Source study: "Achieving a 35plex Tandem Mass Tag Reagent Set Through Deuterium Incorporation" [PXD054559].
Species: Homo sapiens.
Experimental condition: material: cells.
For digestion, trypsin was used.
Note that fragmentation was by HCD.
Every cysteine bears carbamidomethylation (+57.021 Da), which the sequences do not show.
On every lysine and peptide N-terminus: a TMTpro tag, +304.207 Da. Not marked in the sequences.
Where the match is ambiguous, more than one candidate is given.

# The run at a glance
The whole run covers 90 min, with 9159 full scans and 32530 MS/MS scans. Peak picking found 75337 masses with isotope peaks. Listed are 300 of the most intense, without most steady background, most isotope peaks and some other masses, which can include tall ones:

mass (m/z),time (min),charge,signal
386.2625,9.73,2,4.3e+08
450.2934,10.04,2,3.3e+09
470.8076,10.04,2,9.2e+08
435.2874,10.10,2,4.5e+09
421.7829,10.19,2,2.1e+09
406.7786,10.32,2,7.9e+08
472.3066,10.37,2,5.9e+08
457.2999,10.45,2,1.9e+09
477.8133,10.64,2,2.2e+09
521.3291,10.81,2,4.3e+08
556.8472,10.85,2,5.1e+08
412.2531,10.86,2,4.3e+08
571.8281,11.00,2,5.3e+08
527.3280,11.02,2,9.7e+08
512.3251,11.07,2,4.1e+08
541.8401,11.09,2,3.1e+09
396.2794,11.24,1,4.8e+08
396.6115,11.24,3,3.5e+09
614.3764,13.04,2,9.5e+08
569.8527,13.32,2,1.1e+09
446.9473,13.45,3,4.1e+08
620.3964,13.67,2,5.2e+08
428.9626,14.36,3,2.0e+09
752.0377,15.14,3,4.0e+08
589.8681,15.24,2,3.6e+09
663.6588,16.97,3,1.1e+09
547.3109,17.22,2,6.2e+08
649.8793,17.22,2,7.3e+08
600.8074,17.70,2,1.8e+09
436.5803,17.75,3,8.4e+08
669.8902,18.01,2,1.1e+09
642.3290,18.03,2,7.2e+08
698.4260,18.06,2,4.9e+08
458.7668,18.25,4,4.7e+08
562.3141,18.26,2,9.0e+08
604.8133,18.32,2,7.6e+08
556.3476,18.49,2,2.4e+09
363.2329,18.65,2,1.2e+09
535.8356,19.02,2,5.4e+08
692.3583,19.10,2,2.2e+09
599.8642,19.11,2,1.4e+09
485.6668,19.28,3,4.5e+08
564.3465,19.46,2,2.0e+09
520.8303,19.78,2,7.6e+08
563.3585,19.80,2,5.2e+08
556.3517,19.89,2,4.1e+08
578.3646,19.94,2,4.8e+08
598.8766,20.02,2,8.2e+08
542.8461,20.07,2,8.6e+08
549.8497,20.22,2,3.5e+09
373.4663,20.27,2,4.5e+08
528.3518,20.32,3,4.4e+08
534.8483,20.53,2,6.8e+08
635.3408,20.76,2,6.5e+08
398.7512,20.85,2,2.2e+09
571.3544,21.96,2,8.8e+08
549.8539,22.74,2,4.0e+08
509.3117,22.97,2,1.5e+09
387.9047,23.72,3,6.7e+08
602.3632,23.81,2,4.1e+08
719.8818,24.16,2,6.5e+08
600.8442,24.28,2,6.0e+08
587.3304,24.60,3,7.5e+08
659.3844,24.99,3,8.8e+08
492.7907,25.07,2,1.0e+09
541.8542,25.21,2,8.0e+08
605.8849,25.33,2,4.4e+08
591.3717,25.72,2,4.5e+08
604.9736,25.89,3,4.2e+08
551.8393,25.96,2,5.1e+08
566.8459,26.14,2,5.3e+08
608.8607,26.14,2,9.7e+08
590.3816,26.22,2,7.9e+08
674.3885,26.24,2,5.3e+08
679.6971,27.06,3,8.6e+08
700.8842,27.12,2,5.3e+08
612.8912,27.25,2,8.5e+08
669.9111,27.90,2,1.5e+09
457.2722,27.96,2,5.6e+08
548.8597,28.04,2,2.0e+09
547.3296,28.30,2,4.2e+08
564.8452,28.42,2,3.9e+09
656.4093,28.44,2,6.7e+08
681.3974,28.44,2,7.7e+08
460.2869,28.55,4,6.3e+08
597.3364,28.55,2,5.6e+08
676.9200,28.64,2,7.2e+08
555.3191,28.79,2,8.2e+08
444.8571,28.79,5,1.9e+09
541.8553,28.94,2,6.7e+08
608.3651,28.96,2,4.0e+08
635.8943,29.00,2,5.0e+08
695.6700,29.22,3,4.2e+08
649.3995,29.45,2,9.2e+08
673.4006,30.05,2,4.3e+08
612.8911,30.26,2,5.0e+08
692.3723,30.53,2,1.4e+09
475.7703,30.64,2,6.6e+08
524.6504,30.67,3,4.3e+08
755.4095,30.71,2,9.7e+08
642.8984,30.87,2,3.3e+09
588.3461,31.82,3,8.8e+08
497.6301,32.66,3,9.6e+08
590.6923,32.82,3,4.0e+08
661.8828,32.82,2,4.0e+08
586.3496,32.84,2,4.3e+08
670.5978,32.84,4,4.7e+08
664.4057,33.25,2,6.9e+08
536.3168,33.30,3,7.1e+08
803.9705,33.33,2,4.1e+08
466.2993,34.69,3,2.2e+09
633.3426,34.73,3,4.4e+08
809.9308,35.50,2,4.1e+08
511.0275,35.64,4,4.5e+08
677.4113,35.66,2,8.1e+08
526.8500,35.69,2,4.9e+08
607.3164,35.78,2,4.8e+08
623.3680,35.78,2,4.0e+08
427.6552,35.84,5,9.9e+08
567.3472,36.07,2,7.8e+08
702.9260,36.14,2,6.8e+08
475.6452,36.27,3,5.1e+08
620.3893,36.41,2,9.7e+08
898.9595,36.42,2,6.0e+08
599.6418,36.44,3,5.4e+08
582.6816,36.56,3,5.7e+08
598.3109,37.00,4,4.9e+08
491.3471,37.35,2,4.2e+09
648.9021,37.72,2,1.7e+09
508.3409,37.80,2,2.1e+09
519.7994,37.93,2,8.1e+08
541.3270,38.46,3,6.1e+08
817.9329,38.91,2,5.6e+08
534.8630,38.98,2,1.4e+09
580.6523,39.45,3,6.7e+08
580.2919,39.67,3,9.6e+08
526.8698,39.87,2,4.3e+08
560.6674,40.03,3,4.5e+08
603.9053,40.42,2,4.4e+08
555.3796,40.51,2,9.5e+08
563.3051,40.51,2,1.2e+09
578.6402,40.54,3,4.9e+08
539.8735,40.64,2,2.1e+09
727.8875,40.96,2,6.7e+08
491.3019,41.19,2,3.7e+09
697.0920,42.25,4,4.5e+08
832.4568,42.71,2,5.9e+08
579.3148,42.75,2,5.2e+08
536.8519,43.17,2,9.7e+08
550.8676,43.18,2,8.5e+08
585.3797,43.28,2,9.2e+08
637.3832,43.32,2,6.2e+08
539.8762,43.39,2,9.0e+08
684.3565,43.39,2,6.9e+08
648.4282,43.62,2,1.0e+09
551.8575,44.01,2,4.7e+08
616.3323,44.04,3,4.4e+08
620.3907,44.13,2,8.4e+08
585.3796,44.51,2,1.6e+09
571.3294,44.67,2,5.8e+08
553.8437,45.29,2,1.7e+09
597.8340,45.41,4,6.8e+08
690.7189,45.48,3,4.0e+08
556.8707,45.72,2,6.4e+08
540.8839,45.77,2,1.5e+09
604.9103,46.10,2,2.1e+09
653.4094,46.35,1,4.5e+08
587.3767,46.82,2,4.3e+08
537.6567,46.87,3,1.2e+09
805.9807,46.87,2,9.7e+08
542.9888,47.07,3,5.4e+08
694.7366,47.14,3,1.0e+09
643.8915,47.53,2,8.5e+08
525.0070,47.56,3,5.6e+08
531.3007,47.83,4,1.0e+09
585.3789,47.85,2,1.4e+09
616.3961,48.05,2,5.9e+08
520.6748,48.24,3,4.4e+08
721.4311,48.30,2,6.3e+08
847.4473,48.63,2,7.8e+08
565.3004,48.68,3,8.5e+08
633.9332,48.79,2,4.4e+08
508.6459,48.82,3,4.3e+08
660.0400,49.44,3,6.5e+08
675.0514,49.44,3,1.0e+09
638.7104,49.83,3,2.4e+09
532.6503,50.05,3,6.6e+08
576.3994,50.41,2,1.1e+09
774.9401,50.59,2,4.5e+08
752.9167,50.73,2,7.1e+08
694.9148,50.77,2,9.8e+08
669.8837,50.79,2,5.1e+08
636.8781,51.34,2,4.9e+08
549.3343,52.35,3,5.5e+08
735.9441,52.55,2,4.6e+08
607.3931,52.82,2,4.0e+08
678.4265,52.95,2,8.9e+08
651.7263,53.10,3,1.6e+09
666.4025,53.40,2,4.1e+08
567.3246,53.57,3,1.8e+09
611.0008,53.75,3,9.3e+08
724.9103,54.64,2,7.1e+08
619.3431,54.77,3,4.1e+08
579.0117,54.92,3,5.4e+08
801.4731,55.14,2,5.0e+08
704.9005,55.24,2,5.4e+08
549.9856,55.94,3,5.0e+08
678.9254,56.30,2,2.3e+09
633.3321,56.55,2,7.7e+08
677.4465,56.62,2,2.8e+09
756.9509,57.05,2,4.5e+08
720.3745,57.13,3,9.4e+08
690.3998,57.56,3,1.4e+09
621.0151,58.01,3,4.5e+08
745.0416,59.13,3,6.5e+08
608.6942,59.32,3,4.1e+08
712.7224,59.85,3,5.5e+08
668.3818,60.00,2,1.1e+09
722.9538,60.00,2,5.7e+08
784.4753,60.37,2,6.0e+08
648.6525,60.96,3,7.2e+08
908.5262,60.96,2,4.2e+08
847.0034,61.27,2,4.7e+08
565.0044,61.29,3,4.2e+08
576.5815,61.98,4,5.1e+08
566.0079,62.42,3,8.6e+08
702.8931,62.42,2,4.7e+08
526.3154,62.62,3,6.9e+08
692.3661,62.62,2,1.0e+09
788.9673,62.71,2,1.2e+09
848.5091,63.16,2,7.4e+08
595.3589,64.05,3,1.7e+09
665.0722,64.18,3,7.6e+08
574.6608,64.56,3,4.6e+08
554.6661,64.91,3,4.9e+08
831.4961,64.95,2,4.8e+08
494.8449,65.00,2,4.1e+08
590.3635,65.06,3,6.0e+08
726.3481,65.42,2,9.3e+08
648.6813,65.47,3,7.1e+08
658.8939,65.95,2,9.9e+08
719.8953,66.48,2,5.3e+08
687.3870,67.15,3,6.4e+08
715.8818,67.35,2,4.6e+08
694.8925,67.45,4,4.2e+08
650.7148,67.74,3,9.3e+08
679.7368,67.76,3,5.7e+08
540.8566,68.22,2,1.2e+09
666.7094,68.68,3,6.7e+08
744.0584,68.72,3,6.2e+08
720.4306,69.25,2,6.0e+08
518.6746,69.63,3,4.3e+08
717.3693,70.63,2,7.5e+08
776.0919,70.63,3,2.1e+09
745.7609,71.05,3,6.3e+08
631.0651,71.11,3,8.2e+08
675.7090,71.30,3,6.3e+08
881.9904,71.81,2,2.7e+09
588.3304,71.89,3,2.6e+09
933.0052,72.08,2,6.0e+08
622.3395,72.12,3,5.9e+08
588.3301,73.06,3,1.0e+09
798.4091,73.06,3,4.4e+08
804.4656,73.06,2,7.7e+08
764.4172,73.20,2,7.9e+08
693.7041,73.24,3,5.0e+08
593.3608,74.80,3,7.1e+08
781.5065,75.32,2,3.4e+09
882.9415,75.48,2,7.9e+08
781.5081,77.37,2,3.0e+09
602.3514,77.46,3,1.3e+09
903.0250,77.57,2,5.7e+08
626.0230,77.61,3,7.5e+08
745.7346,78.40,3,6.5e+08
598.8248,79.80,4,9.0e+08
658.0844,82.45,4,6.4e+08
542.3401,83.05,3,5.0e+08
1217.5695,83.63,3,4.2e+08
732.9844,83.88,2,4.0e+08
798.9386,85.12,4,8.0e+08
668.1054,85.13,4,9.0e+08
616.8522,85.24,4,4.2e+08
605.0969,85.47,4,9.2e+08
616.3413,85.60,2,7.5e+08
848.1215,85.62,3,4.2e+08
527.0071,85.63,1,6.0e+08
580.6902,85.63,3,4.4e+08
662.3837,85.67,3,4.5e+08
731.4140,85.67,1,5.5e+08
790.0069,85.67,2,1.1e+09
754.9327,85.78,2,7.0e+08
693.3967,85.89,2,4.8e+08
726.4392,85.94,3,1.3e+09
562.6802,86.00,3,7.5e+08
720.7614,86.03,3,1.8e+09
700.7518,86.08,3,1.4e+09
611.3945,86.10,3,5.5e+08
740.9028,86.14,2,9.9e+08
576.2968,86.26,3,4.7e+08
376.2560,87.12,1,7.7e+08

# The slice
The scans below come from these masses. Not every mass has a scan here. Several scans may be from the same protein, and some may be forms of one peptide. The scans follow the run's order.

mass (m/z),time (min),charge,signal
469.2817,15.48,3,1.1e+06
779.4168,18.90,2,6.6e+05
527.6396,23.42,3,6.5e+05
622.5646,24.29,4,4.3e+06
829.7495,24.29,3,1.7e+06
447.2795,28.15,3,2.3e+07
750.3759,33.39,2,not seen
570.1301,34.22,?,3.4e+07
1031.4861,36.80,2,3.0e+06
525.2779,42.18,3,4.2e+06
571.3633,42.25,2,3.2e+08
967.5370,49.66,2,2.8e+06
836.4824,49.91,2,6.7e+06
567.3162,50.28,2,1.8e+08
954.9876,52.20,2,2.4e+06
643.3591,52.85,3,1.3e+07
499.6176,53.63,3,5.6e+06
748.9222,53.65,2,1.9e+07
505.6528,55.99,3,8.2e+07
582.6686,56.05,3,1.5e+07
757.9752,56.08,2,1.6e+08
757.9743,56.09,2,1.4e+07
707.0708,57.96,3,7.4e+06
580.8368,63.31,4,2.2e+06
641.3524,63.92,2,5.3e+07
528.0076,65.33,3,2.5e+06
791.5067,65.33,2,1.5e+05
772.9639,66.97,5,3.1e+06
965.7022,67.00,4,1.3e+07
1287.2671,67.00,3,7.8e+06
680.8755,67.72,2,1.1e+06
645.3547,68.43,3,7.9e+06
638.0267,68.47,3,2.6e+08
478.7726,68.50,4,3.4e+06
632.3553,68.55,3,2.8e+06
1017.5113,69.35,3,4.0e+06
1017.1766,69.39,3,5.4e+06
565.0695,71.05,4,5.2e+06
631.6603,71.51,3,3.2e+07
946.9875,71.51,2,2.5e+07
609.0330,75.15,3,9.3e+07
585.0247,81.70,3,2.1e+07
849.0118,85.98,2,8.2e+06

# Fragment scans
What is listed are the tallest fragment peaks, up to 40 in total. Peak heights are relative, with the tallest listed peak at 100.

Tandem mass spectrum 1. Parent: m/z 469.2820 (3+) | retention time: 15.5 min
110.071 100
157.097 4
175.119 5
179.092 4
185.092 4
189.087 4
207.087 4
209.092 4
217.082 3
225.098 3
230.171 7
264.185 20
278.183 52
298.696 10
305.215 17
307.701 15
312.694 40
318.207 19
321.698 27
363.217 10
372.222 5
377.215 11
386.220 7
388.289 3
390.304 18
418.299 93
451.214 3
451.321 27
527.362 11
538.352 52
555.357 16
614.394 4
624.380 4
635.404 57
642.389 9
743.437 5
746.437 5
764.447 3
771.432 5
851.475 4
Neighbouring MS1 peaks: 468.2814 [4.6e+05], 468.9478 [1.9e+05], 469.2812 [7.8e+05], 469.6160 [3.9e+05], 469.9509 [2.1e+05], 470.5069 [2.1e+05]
Candidate peptides:
* LHSEPSK (prob. 50%)
* IHSEPSK (prob. 50%)
These differ only by I and L, which have the same mass.
Source protein: Interferon-stimulated 20 kDa exonuclease-like 2 (ISG20L2, Q9H9L3) (or a close relative)
Identified fragments (top candidate):
- 110.071: imm. H
- 157.097: internal-PS-28
- 185.092: internal-PS
- 189.087: internal-SE-28
- 207.087: internal-HS-18
- 217.082: internal-SE
- 225.098: internal-HS
- 278.183: b2(2+)
- 305.215: whole tag
- 312.694: b3-18(2+)
- 318.207: y3(2+)
- 321.698: b3(2+)
- 377.215: b4-18(2+)
- 386.220: b4(2+)
- 390.304: a1
- 418.299: b1
- 451.321: y1
- 527.362: a2
- 538.352: y2
- 555.357: b2
- 614.394: a3
- 624.380: b3-18
- 635.404: y3
- 642.389: b3
- 743.437: a4
- 746.437: y4-18
- 764.447: y4
- 771.432: b4
- 851.475: y5

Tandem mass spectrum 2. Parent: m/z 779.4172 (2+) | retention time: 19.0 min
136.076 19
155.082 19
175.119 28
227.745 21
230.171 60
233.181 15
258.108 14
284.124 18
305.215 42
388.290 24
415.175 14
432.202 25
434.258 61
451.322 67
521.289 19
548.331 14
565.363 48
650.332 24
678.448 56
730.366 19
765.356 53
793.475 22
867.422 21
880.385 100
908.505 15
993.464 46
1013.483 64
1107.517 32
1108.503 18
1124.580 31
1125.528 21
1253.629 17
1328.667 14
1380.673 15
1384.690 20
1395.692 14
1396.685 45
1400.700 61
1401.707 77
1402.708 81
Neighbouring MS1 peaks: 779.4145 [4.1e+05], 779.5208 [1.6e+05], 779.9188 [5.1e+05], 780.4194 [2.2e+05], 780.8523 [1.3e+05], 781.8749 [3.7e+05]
Candidate peptides:
* ESEDDLNK (prob. 99%)
Source protein: 17S U2 SnRNP complex component HTATSF1 (HTATSF1, O43719)
Identified fragments:
- 305.215: whole tag
- 434.258: b1
- 451.322: y1
- 521.289: b2
- 548.331: y2-17
- 565.363: y2
- 650.332: b3
- 678.448: y3
- 765.356: b4
- 793.475: y4
- 880.385: b5
- 908.505: y5
- 993.464: b6
- 1107.517: b7
- 1124.580: y7

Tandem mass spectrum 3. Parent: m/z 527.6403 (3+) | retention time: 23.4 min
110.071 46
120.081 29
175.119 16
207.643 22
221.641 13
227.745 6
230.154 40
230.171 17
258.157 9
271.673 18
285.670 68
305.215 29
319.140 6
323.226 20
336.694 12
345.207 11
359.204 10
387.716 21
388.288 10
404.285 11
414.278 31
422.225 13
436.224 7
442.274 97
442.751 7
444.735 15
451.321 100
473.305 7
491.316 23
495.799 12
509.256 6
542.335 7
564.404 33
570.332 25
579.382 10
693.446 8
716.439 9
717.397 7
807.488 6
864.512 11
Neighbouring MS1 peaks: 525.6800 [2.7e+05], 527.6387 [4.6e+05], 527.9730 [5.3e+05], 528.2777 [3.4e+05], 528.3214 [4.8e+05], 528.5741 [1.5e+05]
Candidate peptides:
* HQFGNEIK (prob. 99%)
Source protein: PMS1 protein homolog 1 (PMS1, P54277)
Identified fragments:
- 110.071: imm. H
- 120.081: imm. F
- 221.641: b1(2+)
- 285.670: b2(2+)
- 305.215: whole tag
- 319.140: internal-FGN
- 359.204: b3(2+)
- 387.716: b4(2+)
- 414.278: a1
- 436.224: b5-17(2+)
- 442.274: b1
- 444.735: b5(2+)
- 451.321: y1
- 509.256: b6(2+)
- 542.335: a2
- 564.404: y2
- 570.332: b2
- 693.446: y3
- 717.397: b3
- 807.488: y4
- 864.512: y5

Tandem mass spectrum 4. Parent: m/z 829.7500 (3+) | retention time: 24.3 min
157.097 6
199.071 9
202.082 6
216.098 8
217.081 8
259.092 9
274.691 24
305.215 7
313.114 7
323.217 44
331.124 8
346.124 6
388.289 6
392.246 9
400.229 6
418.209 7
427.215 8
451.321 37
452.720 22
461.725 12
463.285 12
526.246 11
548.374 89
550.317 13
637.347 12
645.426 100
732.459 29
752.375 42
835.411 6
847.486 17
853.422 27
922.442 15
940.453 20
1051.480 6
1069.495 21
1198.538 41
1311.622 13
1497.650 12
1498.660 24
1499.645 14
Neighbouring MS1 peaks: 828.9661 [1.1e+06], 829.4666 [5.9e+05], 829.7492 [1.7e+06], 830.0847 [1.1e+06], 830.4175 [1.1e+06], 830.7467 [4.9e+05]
Candidate peptides:
* SASSDTSEELNSQDSPPK (prob. 99%)
Source protein: Na(+)/H(+) exchange regulatory cofactor NHE-RF1 (NHERF1, O14745)
Identified fragments:
- 199.071: internal-DT-18
- 202.082: internal-NS
- 216.098: internal-SQ
- 217.081: internal-DT
- 259.092: internal-EE
- 274.691: y2(2+)
- 305.215: whole tag
- 313.114: internal-SQD-18
- 323.217: y3(2+)
- 331.124: internal-SQD
- 346.124: internal-SEE
- 392.246: b1
- 451.321: y1
- 463.285: b2
- 548.374: y2
- 550.317: b3
- 637.347: b4
- 645.426: y3
- 732.459: y4
- 752.375: b5
- 835.411: b6-18
- 847.486: y5
- 853.422: b6
- 922.442: b7-18
- 940.453: b7
- 1051.480: b8-18
- 1069.495: b8
- 1198.538: b9
- 1311.622: b10

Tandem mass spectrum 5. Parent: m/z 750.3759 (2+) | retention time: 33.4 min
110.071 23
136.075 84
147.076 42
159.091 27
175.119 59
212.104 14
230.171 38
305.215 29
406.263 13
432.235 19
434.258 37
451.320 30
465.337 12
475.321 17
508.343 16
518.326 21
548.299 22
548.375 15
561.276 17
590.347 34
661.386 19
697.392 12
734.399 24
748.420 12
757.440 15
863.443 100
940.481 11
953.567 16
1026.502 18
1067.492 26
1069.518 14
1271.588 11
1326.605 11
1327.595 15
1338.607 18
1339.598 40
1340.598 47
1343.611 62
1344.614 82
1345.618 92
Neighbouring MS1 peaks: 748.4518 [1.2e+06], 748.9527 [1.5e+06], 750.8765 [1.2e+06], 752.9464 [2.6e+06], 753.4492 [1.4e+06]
Candidate peptides:
* EYVNEEWAR (prob. 98%)
Source protein: SH3 domain-containing protein 19 (SH3D19, Q5HYK7)
Identified fragments:
- 136.075: imm. Y
- 159.091: imm. W
- 175.119: y1
- 305.215: whole tag
- 406.263: a1
- 432.235: y3
- 434.258: b1
- 561.276: y4

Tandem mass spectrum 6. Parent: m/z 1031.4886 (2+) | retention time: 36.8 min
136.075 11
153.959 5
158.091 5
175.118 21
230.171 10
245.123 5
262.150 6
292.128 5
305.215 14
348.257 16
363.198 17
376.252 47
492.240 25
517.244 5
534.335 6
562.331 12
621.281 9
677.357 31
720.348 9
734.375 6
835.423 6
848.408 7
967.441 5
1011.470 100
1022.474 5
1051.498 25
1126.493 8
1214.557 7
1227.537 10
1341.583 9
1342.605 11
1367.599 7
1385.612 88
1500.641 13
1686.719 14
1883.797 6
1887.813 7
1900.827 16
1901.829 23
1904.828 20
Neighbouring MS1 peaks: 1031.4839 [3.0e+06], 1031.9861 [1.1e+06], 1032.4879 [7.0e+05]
Candidate peptides:
* AWDGTTDYQVEETSR (prob. 99%)
Source protein: 17S U2 SnRNP complex component HTATSF1 (HTATSF1, O43719)
Identified fragments:
- 136.075: imm. Y
- 158.091: y1-17
- 175.118: y1
- 245.123: y2-17
- 262.150: y2
- 292.128: internal-YQ
- 305.215: whole tag
- 348.257: a1
- 363.198: y3
- 376.252: b1
- 492.240: y4
- 534.335: a2
- 562.331: b2
- 621.281: y5
- 677.357: b3
- 720.348: y6
- 734.375: b4
- 835.423: b5
- 848.408: y7
- 1011.470: y8
- 1022.474: prec-18(2+)
- 1051.498: b7
- 1126.493: y9
- 1214.557: b8
- 1227.537: y10
- 1367.599: y12-18
- 1385.612: y12
- 1500.641: y13
- 1686.719: y14

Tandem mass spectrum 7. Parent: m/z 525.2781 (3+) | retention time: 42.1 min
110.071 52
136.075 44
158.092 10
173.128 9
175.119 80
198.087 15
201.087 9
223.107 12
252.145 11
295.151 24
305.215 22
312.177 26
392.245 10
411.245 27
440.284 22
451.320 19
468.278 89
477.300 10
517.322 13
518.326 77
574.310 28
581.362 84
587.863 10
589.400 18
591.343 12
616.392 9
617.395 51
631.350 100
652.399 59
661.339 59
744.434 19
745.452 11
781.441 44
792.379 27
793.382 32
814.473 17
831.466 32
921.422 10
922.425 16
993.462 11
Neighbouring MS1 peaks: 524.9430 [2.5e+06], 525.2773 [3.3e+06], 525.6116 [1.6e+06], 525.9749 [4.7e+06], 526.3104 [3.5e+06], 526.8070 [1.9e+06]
Candidate peptides:
* YLAEMSYVHR selected as M+1 (prob. 99%)
Source protein: Ephrin type-B receptor 4 (EPHB4, P54760)
Identified fragments:
- 110.071: imm. H
- 136.075: imm. Y
- 158.092: y1-17
- 175.119: y1
- 201.087: internal-AE
- 295.151: y2-17
- 305.215: whole tag
- 312.177: y2
- 411.245: y3
- 440.284: a1
- 468.278: b1
- 574.310: y4
- 581.362: b2
- 652.399: b3
- 661.339: y5
- 781.441: b4
- 792.379: y6
- 793.382: y6 13C
- 921.422: y7
- 922.425: y7 13C

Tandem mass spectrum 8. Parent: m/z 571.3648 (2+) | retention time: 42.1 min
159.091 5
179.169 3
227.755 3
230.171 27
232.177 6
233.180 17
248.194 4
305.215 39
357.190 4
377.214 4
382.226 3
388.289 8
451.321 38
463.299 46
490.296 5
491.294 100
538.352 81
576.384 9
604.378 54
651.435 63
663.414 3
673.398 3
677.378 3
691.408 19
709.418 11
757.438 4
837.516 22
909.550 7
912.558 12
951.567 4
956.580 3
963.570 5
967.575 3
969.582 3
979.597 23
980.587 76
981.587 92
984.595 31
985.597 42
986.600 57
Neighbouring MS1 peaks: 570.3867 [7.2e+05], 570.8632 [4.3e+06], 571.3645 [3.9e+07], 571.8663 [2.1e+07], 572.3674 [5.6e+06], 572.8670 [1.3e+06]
Candidate peptides: none found

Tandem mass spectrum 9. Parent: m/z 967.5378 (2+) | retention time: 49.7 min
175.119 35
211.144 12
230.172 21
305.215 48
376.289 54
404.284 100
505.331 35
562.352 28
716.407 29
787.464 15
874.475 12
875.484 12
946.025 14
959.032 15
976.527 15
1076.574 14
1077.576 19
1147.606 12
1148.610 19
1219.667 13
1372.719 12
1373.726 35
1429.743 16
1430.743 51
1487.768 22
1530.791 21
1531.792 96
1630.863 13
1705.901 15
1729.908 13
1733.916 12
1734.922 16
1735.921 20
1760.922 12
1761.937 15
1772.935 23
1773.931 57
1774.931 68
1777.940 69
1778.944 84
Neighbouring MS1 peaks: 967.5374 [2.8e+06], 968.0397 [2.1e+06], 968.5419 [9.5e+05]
Candidate peptides:
* VTGPQATTGTPLVTMR (prob. 99%)
Source protein: Host cell factor 1 (HCFC1, P51610)
Identified fragments:
- 175.119: y1
- 305.215: whole tag
- 376.289: a1
- 404.284: b1
- 505.331: b2
- 562.352: b3
- 716.407: y6
- 787.464: b5
- 874.475: y8
- 875.484: y8 13C
- 959.032: prec-17(2+)
- 1076.574: y10
- 1147.606: y11
- 1372.719: y13
- 1429.743: y14
- 1530.791: y15

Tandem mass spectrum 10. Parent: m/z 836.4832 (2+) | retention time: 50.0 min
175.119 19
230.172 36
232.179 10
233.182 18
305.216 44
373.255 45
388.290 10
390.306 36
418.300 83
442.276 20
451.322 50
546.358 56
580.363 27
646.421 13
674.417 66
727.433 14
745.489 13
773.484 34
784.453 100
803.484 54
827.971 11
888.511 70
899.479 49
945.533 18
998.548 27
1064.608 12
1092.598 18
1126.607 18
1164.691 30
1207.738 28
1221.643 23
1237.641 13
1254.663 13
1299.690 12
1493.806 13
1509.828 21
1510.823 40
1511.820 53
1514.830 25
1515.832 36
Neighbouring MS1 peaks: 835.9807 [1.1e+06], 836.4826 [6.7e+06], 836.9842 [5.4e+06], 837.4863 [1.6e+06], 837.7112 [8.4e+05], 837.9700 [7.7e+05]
Candidate peptides:
* LQQVDGFEK (prob. 99%)
Source protein: rRNA N(6)-adenosine-methyltransferase METTL5 (METTL5, Q9NRN9)
Identified fragments:
- 305.216: whole tag
- 390.306: a1
- 418.300: b1
- 451.322: y1
- 546.358: b2
- 580.363: y2
- 646.421: a3
- 674.417: b3
- 727.433: y3
- 745.489: a4
- 773.484: b4
- 784.453: y4
- 827.971: prec-17(2+)
- 888.511: b5
- 899.479: y5
- 945.533: b6
- 998.548: y6
- 1064.608: a7
- 1092.598: b7
- 1126.607: y7
- 1221.643: b8
- 1237.641: y8-17
- 1254.663: y8

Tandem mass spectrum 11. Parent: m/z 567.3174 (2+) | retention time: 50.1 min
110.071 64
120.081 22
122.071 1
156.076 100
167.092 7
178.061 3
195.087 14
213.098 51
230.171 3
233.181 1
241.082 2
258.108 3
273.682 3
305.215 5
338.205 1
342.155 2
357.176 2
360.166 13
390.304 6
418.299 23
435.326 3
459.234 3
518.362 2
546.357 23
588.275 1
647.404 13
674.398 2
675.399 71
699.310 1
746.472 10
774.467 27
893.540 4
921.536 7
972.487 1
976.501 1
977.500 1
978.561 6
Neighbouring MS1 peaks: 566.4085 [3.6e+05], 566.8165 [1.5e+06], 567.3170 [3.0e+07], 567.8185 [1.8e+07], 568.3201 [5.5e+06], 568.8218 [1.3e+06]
Candidate peptides:
* LQEVFGH (prob. 99%)
Source protein: Arginine--tRNA ligase, cytoplasmic (RARS1, P54136)
Identified fragments:
- 110.071: imm. H
- 120.081: imm. F
- 156.076: y1
- 195.087: y2-18
- 213.098: y2
- 258.108: internal-QE
- 305.215: whole tag
- 342.155: y3-18
- 357.176: internal-QEV
- 360.166: y3
- 390.304: a1
- 418.299: b1
- 459.234: y4
- 518.362: a2
- 546.357: b2
- 588.275: y5
- 647.404: a3
- 675.399: b3
- 699.310: y6-17
- 746.472: a4
- 774.467: b4
- 893.540: a5
- 921.536: b5
- 978.561: b6

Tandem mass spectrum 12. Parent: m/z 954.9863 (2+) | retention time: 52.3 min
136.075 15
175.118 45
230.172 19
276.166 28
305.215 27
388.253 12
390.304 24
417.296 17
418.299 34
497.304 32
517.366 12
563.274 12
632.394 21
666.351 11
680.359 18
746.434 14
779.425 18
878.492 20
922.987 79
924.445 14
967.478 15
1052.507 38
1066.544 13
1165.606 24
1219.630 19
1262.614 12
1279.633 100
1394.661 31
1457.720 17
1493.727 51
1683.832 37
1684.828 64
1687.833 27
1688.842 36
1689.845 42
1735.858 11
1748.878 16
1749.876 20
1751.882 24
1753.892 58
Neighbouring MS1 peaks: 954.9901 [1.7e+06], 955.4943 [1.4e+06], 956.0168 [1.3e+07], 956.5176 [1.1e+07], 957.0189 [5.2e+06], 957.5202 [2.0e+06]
Candidate peptides:
* M[+15.9949]YEVVYQIGTETR (prob. 90%)
Source protein: Prenylcysteine oxidase 1 (PCYOX1, Q9UHG3)
Identified fragments:
- 136.075: imm. Y
- 175.118: y1
- 276.166: y2
- 563.274: y5
- 779.425: b4-64
- 878.492: b5-64
- 922.987: prec-64(2+)
- 967.478: y8
- 1066.544: y9
- 1165.606: y10
- 1457.720: y12

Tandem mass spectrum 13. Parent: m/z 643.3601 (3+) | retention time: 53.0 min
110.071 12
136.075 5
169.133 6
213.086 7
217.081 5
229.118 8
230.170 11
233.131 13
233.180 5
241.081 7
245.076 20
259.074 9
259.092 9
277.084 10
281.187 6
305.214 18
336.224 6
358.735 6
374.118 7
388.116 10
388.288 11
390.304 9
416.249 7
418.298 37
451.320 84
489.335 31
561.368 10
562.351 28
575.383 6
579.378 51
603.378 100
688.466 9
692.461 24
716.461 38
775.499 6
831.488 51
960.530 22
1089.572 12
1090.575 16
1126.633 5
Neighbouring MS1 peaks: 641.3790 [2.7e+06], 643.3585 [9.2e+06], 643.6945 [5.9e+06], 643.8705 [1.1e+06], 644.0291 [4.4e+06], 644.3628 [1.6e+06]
Candidate peptides:
* LANIDEEM[+15.9949]LQK (prob. 99%)
Source protein: Arginine--tRNA ligase, cytoplasmic (RARS1, P54136)
Identified fragments:
- 217.081: internal-DE-28
- 229.118: internal-ID
- 241.081: internal-EE-18
- 245.076: internal-DE
- 259.074: internal-EM[+15.9949]-18
- 259.092: internal-EE
- 277.084: internal-EM[+15.9949]
- 305.214: whole tag
- 374.118: internal-DEE
- 390.304: a1
- 418.298: b1
- 451.320: y1
- 489.335: b2
- 561.368: y2-18
- 562.351: y2-17
- 575.383: a3
- 579.378: y2
- 603.378: b3
- 688.466: a4
- 692.461: y3
- 716.461: b4
- 775.499: y4-64
- 831.488: b5
- 960.530: b6
- 1089.572: b7
- 1090.575: b7 13C

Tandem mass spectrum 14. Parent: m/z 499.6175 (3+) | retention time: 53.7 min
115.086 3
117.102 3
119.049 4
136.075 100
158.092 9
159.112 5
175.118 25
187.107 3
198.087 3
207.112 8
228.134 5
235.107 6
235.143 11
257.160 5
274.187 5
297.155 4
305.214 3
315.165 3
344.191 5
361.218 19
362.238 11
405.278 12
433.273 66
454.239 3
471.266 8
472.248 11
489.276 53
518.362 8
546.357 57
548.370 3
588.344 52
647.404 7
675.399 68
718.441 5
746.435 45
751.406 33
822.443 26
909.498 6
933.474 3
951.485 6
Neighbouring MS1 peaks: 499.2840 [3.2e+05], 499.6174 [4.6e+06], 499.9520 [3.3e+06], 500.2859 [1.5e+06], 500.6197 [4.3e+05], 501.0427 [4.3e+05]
Candidate peptides:
* GALEAYVQSVR (prob. 99%)
Source protein: Conserved oligomeric Golgi complex subunit 5 (COG5, Q9UP83)
Identified fragments:
- 136.075: imm. Y
- 158.092: y1-17
- 159.112: internal-SV-28
- 175.118: y1
- 187.107: internal-SV
- 207.112: internal-AY-28
- 228.134: internal-VQ
- 235.107: internal-AY
- 257.160: y2-17
- 274.187: y2
- 297.155: internal-VQS-18
- 305.214: whole tag
- 315.165: internal-VQS
- 344.191: y3-17
- 361.218: y3
- 362.238: b1
- 405.278: a2
- 433.273: b2
- 471.266: y4-18
- 472.248: y4-17
- 489.276: y4
- 518.362: a3
- 546.357: b3
- 588.344: y5
- 647.404: a4
- 675.399: b4
- 718.441: a5
- 746.435: b5
- 751.406: y6
- 822.443: y7
- 909.498: b6
- 933.474: y8-18
- 951.485: y8

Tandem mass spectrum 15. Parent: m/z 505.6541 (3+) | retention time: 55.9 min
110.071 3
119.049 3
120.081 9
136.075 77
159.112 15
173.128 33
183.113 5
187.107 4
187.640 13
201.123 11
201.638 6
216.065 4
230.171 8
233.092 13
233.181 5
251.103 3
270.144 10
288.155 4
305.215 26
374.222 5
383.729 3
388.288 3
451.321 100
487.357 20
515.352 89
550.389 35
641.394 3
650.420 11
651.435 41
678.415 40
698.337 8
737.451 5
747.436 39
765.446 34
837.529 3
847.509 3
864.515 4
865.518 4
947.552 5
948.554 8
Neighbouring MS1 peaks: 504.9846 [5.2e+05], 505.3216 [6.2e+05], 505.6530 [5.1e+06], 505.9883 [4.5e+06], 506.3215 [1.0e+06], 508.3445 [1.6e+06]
Candidate peptides:
* PLYSVTVK (prob. 99%)
Source protein: Ubiquitin carboxyl-terminal hydrolase 14 (USP14, P54578)
Identified fragments:
- 136.075: imm. Y
- 159.112: internal-SV-28
- 173.128: internal-VT-28
- 183.113: internal-VT-18
- 187.107: internal-SV
- 201.123: internal-VT
- 233.092: internal-YS-18
- 251.103: internal-YS
- 270.144: internal-SVT-18
- 288.155: internal-SVT
- 305.215: whole tag
- 451.321: y1
- 487.357: a2
- 515.352: b2
- 550.389: y2
- 650.420: a3
- 651.435: y3
- 678.415: b3
- 737.451: a4
- 747.436: b4-18
- 765.446: b4
- 864.515: b5
- 947.552: b6-18

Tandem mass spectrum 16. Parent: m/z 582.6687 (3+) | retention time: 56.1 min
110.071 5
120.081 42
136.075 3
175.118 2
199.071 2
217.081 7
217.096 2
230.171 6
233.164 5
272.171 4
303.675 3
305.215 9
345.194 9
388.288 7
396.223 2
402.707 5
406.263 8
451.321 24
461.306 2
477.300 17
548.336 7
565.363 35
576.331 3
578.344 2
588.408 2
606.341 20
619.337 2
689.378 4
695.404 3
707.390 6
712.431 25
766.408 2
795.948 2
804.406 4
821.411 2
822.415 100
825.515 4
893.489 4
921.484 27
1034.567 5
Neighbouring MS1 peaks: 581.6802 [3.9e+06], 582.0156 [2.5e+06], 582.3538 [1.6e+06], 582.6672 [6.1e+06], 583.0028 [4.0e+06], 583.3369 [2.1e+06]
Candidate peptides:
* TAETDVLFNK (prob. 99%)
Source protein: PMS1 protein homolog 1 (PMS1, P54277)
Identified fragments:
- 120.081: imm. F
- 199.071: internal-TD-18
- 217.081: internal-TD
- 305.215: whole tag
- 406.263: b1
- 451.321: y1
- 477.300: b2
- 548.336: y2-17
- 565.363: y2
- 578.344: a3
- 606.341: b3
- 689.378: b4-18
- 695.404: y3-17
- 707.390: b4
- 712.431: y3
- 804.406: b5-18
- 822.415: b5
- 825.515: y4
- 893.489: a6
- 921.484: b6
- 1034.567: b7

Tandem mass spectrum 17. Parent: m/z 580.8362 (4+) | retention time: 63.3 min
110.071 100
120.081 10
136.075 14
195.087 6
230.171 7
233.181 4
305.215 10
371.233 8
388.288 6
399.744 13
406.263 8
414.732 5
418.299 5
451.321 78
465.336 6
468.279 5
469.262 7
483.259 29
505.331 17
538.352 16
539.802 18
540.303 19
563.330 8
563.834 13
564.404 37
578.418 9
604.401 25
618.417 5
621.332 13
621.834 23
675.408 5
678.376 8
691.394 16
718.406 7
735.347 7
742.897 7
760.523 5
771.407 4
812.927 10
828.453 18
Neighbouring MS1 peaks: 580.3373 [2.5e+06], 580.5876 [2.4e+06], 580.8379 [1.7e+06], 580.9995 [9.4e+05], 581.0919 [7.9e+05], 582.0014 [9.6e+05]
Candidate peptides:
* TVVHGLVDYIQNHSK selected as M+2 (prob. 98%)
Source protein: Roquin-1 (RC3H1, Q5TC82)
Identified fragments:
- 110.071: imm. H
- 136.075: imm. Y
- 195.087: internal-HG
- 305.215: whole tag
- 371.233: b4(2+)
- 399.744: b5(2+)
- 406.263: b1
- 451.321: y1
- 505.331: b2
- 538.352: y2
- 563.330: b8(2+)
- 563.834: b8(2+) 13C
- 604.401: b3
- 675.408: y3

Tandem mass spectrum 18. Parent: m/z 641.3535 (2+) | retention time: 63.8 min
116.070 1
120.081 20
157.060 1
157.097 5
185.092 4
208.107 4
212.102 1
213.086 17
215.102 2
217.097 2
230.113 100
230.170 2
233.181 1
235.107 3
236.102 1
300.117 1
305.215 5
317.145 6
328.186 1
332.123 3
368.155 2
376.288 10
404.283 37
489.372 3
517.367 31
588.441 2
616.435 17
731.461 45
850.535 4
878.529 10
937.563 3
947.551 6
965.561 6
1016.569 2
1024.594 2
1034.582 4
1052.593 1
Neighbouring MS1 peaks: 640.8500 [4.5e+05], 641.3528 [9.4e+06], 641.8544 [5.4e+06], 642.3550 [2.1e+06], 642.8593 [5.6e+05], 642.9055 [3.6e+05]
Candidate peptides:
* VIVDFSSPN (prob. 99%)
Source protein: Arginine--tRNA ligase, cytoplasmic (RARS1, P54136)
Identified fragments:
- 120.081: imm. F
- 157.097: internal-SP-28
- 185.092: internal-SP
- 212.102: y2-18
- 213.086: y2-17
- 215.102: internal-VD
- 217.097: internal-FS-18
- 230.113: y2
- 235.107: internal-FS
- 300.117: y3-17
- 305.215: whole tag
- 317.145: y3
- 328.186: internal-IVD
- 376.288: a1
- 404.283: b1
- 489.372: a2
- 517.367: b2
- 588.441: a3
- 616.435: b3
- 731.461: b4
- 850.535: a5
- 878.529: b5
- 937.563: a6
- 947.551: b6-18
- 965.561: b6
- 1024.594: a7
- 1034.582: b7-18
- 1052.593: b7

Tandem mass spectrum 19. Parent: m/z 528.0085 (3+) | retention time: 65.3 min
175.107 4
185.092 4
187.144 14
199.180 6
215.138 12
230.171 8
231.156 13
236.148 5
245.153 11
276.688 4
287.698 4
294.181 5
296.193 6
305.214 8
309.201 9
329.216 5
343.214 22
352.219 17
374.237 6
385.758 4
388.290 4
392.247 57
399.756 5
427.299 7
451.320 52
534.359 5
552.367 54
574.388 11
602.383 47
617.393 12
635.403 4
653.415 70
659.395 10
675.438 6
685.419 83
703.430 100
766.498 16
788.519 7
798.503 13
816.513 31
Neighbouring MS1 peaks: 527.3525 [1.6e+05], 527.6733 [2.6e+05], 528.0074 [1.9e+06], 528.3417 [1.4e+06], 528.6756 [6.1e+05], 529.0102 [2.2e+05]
Candidate peptides:
* SPITIITTK (prob. 99%)
Source protein: Host cell factor 1 (HCFC1, P51610)
Identified fragments:
- 187.144: internal-IT-28
- 215.138: internal-IT
- 276.688: y2(2+)
- 305.214: whole tag
- 392.247: b1
- 451.320: y1
- 534.359: y2-18
- 552.367: y2
- 574.388: a3
- 602.383: b3
- 635.403: y3-18
- 653.415: y3
- 675.438: a4
- 685.419: b4-18
- 703.430: b4
- 766.498: y4
- 788.519: a5
- 798.503: b5-18
- 816.513: b5

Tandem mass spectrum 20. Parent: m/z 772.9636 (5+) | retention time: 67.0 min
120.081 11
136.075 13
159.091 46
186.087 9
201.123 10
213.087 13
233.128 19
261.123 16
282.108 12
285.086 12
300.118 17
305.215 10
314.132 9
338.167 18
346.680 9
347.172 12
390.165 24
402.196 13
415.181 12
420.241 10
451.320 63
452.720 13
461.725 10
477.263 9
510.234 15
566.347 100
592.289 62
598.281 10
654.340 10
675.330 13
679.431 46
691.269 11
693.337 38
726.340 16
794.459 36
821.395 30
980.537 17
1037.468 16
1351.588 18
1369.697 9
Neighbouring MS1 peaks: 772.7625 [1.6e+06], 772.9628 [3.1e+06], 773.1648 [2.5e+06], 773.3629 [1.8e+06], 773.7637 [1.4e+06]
Candidate peptides:
* DGDTQTDAGGEPDSLGQQPTDTPYEWDLDK selected as M+1 (prob. 85%)
Source protein: 17S U2 SnRNP complex component HTATSF1 (HTATSF1, O43719)
Identified fragments:
- 136.075: imm. Y
- 159.091: imm. W
- 186.087: internal-GQ
- 201.123: internal-SL
- 213.087: internal-PD
- 233.128: internal-PY-28
- 261.123: internal-PY
- 282.108: internal-PDS-18
- 300.118: internal-PDS
- 305.215: whole tag
- 314.132: internal-PTD
- 390.165: internal-PYE
- 415.181: internal-PTDT
- 420.241: b1
- 451.320: y1
- 477.263: b2
- 566.347: y2
- 592.289: b3
- 598.281: internal-PDSLGQ
- 675.330: b4-18
- 679.431: y3
- 691.269: internal-PYEWD
- 693.337: b4
- 794.459: y4
- 821.395: b5
- 980.537: y5
- 1037.468: b7
- 1351.588: b11
- 1369.697: y8

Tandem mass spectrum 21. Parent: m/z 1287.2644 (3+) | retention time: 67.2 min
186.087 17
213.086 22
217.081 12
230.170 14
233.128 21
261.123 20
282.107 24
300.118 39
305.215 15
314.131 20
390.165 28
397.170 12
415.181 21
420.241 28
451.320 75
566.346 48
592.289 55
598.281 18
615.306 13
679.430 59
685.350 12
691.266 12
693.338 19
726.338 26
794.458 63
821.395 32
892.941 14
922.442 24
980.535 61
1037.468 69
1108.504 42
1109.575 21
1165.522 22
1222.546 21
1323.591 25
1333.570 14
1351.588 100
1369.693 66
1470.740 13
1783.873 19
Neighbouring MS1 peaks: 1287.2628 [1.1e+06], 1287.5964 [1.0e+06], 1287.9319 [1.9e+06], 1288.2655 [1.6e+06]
Candidate peptides:
* DGDTQTDAGGEPDSLGQQPTDTPYEWDLDK (prob. 99%)
Source protein: 17S U2 SnRNP complex component HTATSF1 (HTATSF1, O43719)
Identified fragments:
- 186.087: internal-GQ
- 213.086: internal-PD
- 217.081: internal-DT
- 233.128: internal-PY-28
- 261.123: internal-PY
- 282.107: internal-PDS-18
- 300.118: internal-PDS
- 305.215: whole tag
- 314.131: internal-PTD
- 390.165: internal-PYE
- 415.181: internal-PTDT
- 420.241: b1
- 451.320: y1
- 566.346: y2
- 592.289: b3
- 598.281: internal-PDSLGQ
- 679.430: y3
- 685.350: y8(2+)
- 691.266: internal-PYEWD
- 693.338: b4
- 794.458: y4
- 821.395: b5
- 922.442: b6
- 980.535: y5
- 1037.468: b7
- 1108.504: b8
- 1109.575: y6
- 1165.522: b9
- 1222.546: b10
- 1323.591: a11
- 1333.570: b11-18
- 1351.588: b11
- 1369.693: y8
- 1470.740: y9
- 1783.873: y12

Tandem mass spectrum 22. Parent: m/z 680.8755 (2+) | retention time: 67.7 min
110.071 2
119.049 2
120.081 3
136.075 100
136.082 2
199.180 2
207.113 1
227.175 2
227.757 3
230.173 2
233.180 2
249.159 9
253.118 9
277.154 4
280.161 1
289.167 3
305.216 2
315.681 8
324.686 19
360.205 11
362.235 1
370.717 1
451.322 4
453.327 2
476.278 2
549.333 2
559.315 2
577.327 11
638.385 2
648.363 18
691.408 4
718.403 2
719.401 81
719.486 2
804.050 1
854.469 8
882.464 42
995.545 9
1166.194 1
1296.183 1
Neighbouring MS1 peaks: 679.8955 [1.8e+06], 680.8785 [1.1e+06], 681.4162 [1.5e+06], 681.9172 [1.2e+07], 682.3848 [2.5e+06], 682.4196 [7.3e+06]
Candidate peptides:
* GNTAAYLLYA (prob. 99%)
Source protein: Arginine--tRNA ligase, cytoplasmic (RARS1, P54136)
Identified fragments:
- 136.075: imm. Y
- 199.180: internal-LL-28
- 227.175: internal-LL
- 249.159: internal-YL-28
- 253.118: y2
- 277.154: internal-YL
- 305.216: whole tag
- 362.235: b1
- 476.278: b2
- 549.333: a3
- 559.315: b3-18
- 577.327: b3
- 648.363: b4
- 691.408: a5
- 719.401: b5
- 854.469: a6
- 882.464: b6
- 995.545: b7

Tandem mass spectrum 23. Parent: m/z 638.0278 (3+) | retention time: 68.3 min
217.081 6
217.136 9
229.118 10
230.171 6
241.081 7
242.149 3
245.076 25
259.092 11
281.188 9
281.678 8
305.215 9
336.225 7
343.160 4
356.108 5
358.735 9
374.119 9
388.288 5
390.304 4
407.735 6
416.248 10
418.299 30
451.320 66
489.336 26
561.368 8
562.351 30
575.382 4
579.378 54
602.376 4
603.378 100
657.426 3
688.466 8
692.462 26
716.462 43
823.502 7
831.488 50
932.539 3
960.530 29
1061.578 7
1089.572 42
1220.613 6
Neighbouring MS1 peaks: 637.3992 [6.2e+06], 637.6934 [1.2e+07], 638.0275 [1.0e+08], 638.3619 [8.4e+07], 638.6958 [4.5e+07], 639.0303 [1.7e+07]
Against scan 13, the neutral mass is about 16.00 Da lighter. The peaks in common include scan 13's b3, b4, b5, b6, b7, y1, y2 and y3.
Candidate peptides:
* LANIDEEMLQK (prob. 99%)
Source protein: Arginine--tRNA ligase, cytoplasmic (RARS1, P54136)
Identified fragments:
- 217.081: internal-DE-28
- 229.118: internal-ID
- 241.081: internal-EE-18
- 242.149: internal-LQ
- 245.076: internal-DE
- 259.092: internal-EE
- 281.678: y2-17(2+)
- 305.215: whole tag
- 343.160: internal-NID
- 356.108: internal-DEE-18
- 374.119: internal-DEE
- 390.304: a1
- 418.299: b1
- 451.320: y1
- 489.336: b2
- 561.368: y2-18
- 562.351: y2-17
- 575.382: a3
- 579.378: y2
- 603.378: b3
- 688.466: a4
- 692.462: y3
- 716.462: b4
- 823.502: y4
- 831.488: b5
- 932.539: a6
- 960.530: b6
- 1061.578: a7
- 1089.572: b7
- 1220.613: b8

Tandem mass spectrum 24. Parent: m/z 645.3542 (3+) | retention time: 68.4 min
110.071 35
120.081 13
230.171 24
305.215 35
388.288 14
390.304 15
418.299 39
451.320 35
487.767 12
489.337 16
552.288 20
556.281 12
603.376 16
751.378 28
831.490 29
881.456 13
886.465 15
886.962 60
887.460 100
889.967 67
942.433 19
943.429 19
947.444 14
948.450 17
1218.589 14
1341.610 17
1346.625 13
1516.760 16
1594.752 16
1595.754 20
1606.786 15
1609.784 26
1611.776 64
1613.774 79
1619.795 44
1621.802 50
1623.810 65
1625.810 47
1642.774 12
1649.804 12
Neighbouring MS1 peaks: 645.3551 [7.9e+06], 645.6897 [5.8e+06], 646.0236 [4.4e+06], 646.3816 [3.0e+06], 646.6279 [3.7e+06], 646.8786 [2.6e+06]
Compared with scan 23, the neutral mass is about 21.98 Da heavier. Shared peaks include scan 23's b1, b2, b3, b5 and y1.
Candidate peptides:
* LANIDEEMLQK + a sodium ion in place of a proton (+21.982 Da) (site open) (prob. 90%)
Source protein: Arginine--tRNA ligase, cytoplasmic (RARS1, P54136)
Identified fragments:
- 305.215: whole tag
- 390.304: a1
- 418.299: b1
- 451.320: y1
- 487.767: y5(2+)
- 489.337: b2
- 552.288: y6(2+)
- 603.376: b3
- 831.490: b5
- 1218.589: y7
- 1516.760: y10

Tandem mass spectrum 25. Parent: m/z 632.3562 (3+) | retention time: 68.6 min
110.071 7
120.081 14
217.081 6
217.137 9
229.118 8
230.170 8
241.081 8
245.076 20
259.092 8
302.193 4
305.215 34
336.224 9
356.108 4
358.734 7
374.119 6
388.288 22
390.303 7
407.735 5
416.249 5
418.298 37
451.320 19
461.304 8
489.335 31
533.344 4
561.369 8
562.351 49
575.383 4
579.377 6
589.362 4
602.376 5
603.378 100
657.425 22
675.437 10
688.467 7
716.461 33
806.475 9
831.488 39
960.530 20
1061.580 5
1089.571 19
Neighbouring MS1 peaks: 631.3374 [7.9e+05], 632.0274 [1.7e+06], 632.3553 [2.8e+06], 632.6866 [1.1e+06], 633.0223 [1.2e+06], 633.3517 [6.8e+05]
Candidate peptides:
* LANIDEEMLQ[-17.0265]K (prob. 35%)
Source protein: Arginine--tRNA ligase, cytoplasmic (RARS1, P54136), if the peptide is right
Identified fragments:
- 217.081: internal-DE-28
- 229.118: internal-ID
- 241.081: internal-EE-18
- 245.076: internal-DE
- 259.092: internal-EE
- 305.215: whole tag
- 356.108: internal-DEE-18
- 374.119: internal-DEE
- 390.303: a1
- 418.298: b1
- 451.320: y1
- 489.335: b2
- 562.351: y2
- 575.383: a3
- 603.378: b3
- 657.425: y3-18
- 675.437: y3
- 688.467: a4
- 716.461: b4
- 806.475: y4
- 831.488: b5
- 960.530: b6
- 1061.580: a7
- 1089.571: b7

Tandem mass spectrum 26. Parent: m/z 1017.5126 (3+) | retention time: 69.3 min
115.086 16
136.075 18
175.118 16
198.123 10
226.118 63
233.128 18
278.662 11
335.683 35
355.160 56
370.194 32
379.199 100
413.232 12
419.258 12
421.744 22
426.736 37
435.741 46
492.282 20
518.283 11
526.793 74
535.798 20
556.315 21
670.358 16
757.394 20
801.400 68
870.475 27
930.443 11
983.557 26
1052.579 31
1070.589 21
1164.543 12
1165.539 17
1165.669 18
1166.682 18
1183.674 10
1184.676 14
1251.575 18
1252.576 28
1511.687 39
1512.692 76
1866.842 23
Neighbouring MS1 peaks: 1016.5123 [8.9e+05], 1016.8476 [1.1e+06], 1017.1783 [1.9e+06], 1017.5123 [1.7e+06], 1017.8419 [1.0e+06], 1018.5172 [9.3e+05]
Candidate peptides:
* NHNSLLSLPQEPYSFSEPAQQAMR selected as M+2 (prob. 98%)
Source protein: Lysosomal alpha-glucosidase (GAA, P10253)
Identified fragments:
- 136.075: imm. Y
- 175.118: y1
- 198.123: internal-PQ-28
- 226.118: internal-PQ
- 278.662: b2(2+)
- 335.683: b3(2+)
- 355.160: internal-PQE
- 370.194: b4-18(2+)
- 379.199: b4(2+)
- 419.258: b1
- 426.736: b5-18(2+)
- 435.741: b5(2+)
- 492.282: b6(2+)
- 526.793: b7-18(2+)
- 535.798: b7(2+)
- 556.315: b2
- 670.358: b3
- 757.394: b4
- 801.400: y7
- 870.475: b5
- 930.443: y8
- 983.557: b6
- 1052.579: b7-18
- 1070.589: b7
- 1164.543: y10
- 1165.539: y10 13C
- 1165.669: b8-18
- 1166.682: b8-18 13C
- 1183.674: b8
- 1184.676: b8 13C
- 1251.575: y11
- 1252.576: y11 13C
- 1511.687: y13
- 1512.692: y13 13C

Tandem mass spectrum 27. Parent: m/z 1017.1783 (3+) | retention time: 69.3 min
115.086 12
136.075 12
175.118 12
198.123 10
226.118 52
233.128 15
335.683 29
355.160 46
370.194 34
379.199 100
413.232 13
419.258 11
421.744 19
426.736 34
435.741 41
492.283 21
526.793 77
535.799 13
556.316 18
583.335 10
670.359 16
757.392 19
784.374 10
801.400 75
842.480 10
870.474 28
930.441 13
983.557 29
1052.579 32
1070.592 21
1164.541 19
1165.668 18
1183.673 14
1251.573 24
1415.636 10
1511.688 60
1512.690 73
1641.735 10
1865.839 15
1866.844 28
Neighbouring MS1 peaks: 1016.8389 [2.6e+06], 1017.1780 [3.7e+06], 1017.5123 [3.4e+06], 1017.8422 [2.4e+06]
Candidate peptides:
* NHNSLLSLPQEPYSFSEPAQQAMR selected as M+1 (prob. 99%)
Source protein: Lysosomal alpha-glucosidase (GAA, P10253)
Identified fragments:
- 136.075: imm. Y
- 175.118: y1
- 198.123: internal-PQ-28
- 226.118: internal-PQ
- 335.683: b3(2+)
- 355.160: internal-PQE
- 370.194: b4-18(2+)
- 379.199: b4(2+)
- 419.258: b1
- 426.736: b5-18(2+)
- 435.741: b5(2+)
- 492.283: b6(2+)
- 526.793: b7-18(2+)
- 535.799: b7(2+)
- 556.316: b2
- 583.335: b8-18(2+)
- 670.359: b3
- 757.392: b4
- 784.374: y7-17
- 801.400: y7
- 842.480: a5
- 870.474: b5
- 930.441: y8
- 983.557: b6
- 1052.579: b7-18
- 1070.592: b7
- 1164.541: y10
- 1165.668: b8-18
- 1183.673: b8
- 1251.573: y11
- 1511.688: y13
- 1512.690: y13 13C
- 1865.839: y16
- 1866.844: y16 13C

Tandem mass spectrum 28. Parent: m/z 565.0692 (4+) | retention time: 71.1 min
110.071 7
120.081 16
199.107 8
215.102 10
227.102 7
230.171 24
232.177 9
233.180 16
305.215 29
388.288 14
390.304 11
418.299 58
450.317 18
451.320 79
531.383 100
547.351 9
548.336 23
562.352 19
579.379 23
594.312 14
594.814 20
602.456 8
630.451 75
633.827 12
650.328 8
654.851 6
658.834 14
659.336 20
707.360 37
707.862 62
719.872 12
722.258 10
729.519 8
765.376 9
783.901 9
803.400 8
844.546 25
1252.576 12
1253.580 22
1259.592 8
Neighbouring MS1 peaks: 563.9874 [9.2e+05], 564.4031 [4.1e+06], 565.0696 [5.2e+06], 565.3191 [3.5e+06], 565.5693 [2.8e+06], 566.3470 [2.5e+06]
Candidate peptides:
* LLVVDPETDEQLQK with a sodium ion in place of a proton (+21.982 Da) (unlocalised) (prob. 90%)
Source protein: Na(+)/H(+) exchange regulatory cofactor NHE-RF1 (NHERF1, O14745)
Identified fragments:
- 199.107: internal-PE-28
- 215.102: internal-VD
- 227.102: internal-PE
- 305.215: whole tag
- 390.304: a1
- 418.299: b1
- 451.320: y1
- 531.383: b2
- 562.352: y2-17
- 579.379: y2
- 594.312: y7(2+)
- 594.814: y7(2+) 13C
- 602.456: a3
- 630.451: b3
- 650.328: y8-17(2+)
- 658.834: y8(2+)
- 659.336: y8(2+) 13C
- 707.360: y9(2+)
- 707.862: y9(2+) 13C
- 722.258: internal-PETDE[+21.9819]Q
- 729.519: b4
- 844.546: b5

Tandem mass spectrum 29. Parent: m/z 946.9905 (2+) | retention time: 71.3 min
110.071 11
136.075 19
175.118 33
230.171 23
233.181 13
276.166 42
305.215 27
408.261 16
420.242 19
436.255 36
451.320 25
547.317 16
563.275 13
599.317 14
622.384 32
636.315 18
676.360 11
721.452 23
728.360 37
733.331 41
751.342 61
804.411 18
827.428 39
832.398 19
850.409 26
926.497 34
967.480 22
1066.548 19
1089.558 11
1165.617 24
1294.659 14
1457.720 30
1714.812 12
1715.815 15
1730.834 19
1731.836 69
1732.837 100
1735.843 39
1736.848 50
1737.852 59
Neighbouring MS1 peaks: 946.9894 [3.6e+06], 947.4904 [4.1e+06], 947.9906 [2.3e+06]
Compared with scan 12, this peptide measures about 15.99 Da lighter. Recurring here: that scan's y1, y2, y5, y8, y9, y10 and y12.
Candidate peptides:
* MYEVVYQIGTETR (prob. 99%)
Source protein: Prenylcysteine oxidase 1 (PCYOX1, Q9UHG3)
Identified fragments:
- 136.075: imm. Y
- 175.118: y1
- 276.166: y2
- 305.215: whole tag
- 408.261: a1
- 436.255: b1
- 563.275: y5
- 599.317: b2
- 676.360: y6
- 728.360: b3
- 804.411: y7
- 827.428: b4
- 926.497: b5
- 967.480: y8
- 1066.548: y9
- 1089.558: b6
- 1165.617: y10
- 1294.659: y11
- 1457.720: y12

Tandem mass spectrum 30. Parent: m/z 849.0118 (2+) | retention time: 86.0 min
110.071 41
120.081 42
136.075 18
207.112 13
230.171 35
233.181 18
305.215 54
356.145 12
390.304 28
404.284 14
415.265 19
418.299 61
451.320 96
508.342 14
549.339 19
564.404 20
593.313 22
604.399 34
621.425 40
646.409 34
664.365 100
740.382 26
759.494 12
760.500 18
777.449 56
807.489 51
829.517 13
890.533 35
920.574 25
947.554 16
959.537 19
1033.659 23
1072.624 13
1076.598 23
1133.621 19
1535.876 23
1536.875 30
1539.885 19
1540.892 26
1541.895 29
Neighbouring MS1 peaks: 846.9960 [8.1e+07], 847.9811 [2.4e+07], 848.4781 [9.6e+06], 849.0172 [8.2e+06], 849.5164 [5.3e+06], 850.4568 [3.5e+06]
Candidate peptides:
* LMDLLGEGLK (prob. 99%)
Source protein: Arginine--tRNA ligase, cytoplasmic (RARS1, P54136)
Identified fragments:
- 305.215: whole tag
- 390.304: a1
- 418.299: b1
- 451.320: y1
- 549.339: b2
- 564.404: y2
- 604.399: y3-17
- 621.425: y3
- 664.365: b3
- 777.449: b4
- 807.489: y5
- 890.533: b5
- 920.574: y6
- 947.554: b6
- 1033.659: y7
- 1076.598: b7
- 1133.621: b8

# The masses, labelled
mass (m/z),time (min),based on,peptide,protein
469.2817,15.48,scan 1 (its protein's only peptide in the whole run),LHSEPSK (I or L uncertain),ISG20L2 (or a close relative) (rests on one peptide)
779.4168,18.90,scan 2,ESEDDLNK,HTATSF1
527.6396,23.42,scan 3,HQFGNEIK,PMS1
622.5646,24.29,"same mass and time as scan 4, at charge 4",SASSDTSEELNSQDSPPK,NHERF1
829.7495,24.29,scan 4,SASSDTSEELNSQDSPPK,NHERF1
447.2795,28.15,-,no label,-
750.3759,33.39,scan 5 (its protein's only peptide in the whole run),EYVNEEWAR,SH3D19 (rests on one peptide)
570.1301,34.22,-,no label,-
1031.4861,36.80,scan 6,AWDGTTDYQVEETSR,HTATSF1
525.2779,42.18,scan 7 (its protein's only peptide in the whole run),YLAEMSYVHR selected as M+1,EPHB4 (rests on one peptide)
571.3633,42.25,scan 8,no label,-
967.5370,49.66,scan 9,VTGPQATTGTPLVTMR,HCFC1
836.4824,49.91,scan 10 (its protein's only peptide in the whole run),LQQVDGFEK,METTL5 (rests on one peptide)
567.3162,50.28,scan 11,LQEVFGH,RARS1
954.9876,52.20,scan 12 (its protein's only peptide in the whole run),M[+15.9949]YEVVYQIGTETR,PCYOX1 (rests on one peptide)
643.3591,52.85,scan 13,LANIDEEM[+15.9949]LQK,RARS1
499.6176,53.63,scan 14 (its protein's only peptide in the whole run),GALEAYVQSVR,COG5 (rests on one peptide)
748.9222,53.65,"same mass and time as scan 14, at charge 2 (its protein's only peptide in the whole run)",GALEAYVQSVR,COG5 (rests on one peptide)
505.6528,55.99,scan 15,PLYSVTVK,USP14
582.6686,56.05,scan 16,TAETDVLFNK,PMS1
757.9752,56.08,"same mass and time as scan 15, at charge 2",PLYSVTVK,USP14
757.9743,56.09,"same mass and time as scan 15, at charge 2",PLYSVTVK,USP14
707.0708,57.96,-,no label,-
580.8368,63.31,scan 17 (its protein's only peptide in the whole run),TVVHGLVDYIQNHSK selected as M+2,RC3H1 (rests on one peptide)
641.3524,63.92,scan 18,VIVDFSSPN,RARS1
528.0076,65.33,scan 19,SPITIITTK,HCFC1
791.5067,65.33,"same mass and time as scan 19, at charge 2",SPITIITTK,HCFC1
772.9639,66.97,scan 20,DGDTQTDAGGEPDSLGQQPTDTPYEWDLDK selected as M+1,HTATSF1
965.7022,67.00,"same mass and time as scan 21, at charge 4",DGDTQTDAGGEPDSLGQQPTDTPYEWDLDK,HTATSF1
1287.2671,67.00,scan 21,DGDTQTDAGGEPDSLGQQPTDTPYEWDLDK,HTATSF1
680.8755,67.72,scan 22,GNTAAYLLYA,RARS1
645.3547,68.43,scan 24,"LANIDEEMLQK and a sodium ion in place of a proton (+21.982 Da), position not fixed by the fragments",RARS1
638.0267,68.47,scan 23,LANIDEEMLQK,RARS1
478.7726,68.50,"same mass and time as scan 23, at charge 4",LANIDEEMLQK,RARS1
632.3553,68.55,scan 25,LANIDEEMLQ[-17.0265]K (only a guess),"RARS1, if the peptide is right"
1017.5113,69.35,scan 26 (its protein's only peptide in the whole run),NHNSLLSLPQEPYSFSEPAQQAMR selected as M+2,GAA (rests on one peptide)
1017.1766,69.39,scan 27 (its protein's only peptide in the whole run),NHNSLLSLPQEPYSFSEPAQQAMR selected as M+1,GAA (rests on one peptide)
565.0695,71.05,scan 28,"LLVVDPETDEQLQK plus a sodium ion in place of a proton (+21.982 Da), site not determined",NHERF1
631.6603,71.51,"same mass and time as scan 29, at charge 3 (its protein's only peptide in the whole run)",MYEVVYQIGTETR,PCYOX1 (rests on one peptide)
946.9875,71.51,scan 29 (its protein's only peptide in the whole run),MYEVVYQIGTETR,PCYOX1 (rests on one peptide)
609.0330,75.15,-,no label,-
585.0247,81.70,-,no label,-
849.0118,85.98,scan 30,LMDLLGEGLK,RARS1

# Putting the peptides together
- Scans 2, 6, 20 and 21: 3 peptides of 17S U2 SnRNP complex component HTATSF1 (HTATSF1, O43719). These scans cover residues 27-56, 346-360 and 520-527 of its 755 residues.
- Scans 3 and 16: 2 peptides of PMS1 protein homolog 1 (PMS1, P54277). These scans cover residues 363-372 and 906-913 of its 932 residues.
- Scans 4 and 28: 2 peptides of Na(+)/H(+) exchange regulatory cofactor NHE-RF1 (NHERF1, O14745). These scans cover residues 88-101 and 288-305 of its 358 residues.
- Scans 9 and 19: 2 peptides of Host cell factor 1 (HCFC1, P51610). These scans cover residues 489-504 and 794-802 of its 2035 residues.
- Scans 11, 13, 18, 22, 23, 24 and 30: 5 peptides of Arginine--tRNA ligase, cytoplasmic (RARS1, P54136). These scans cover residues 80-86, 194-202, 462-471, 528-537 and 547-557 of its 660 residues. Scan 25 may belong here too.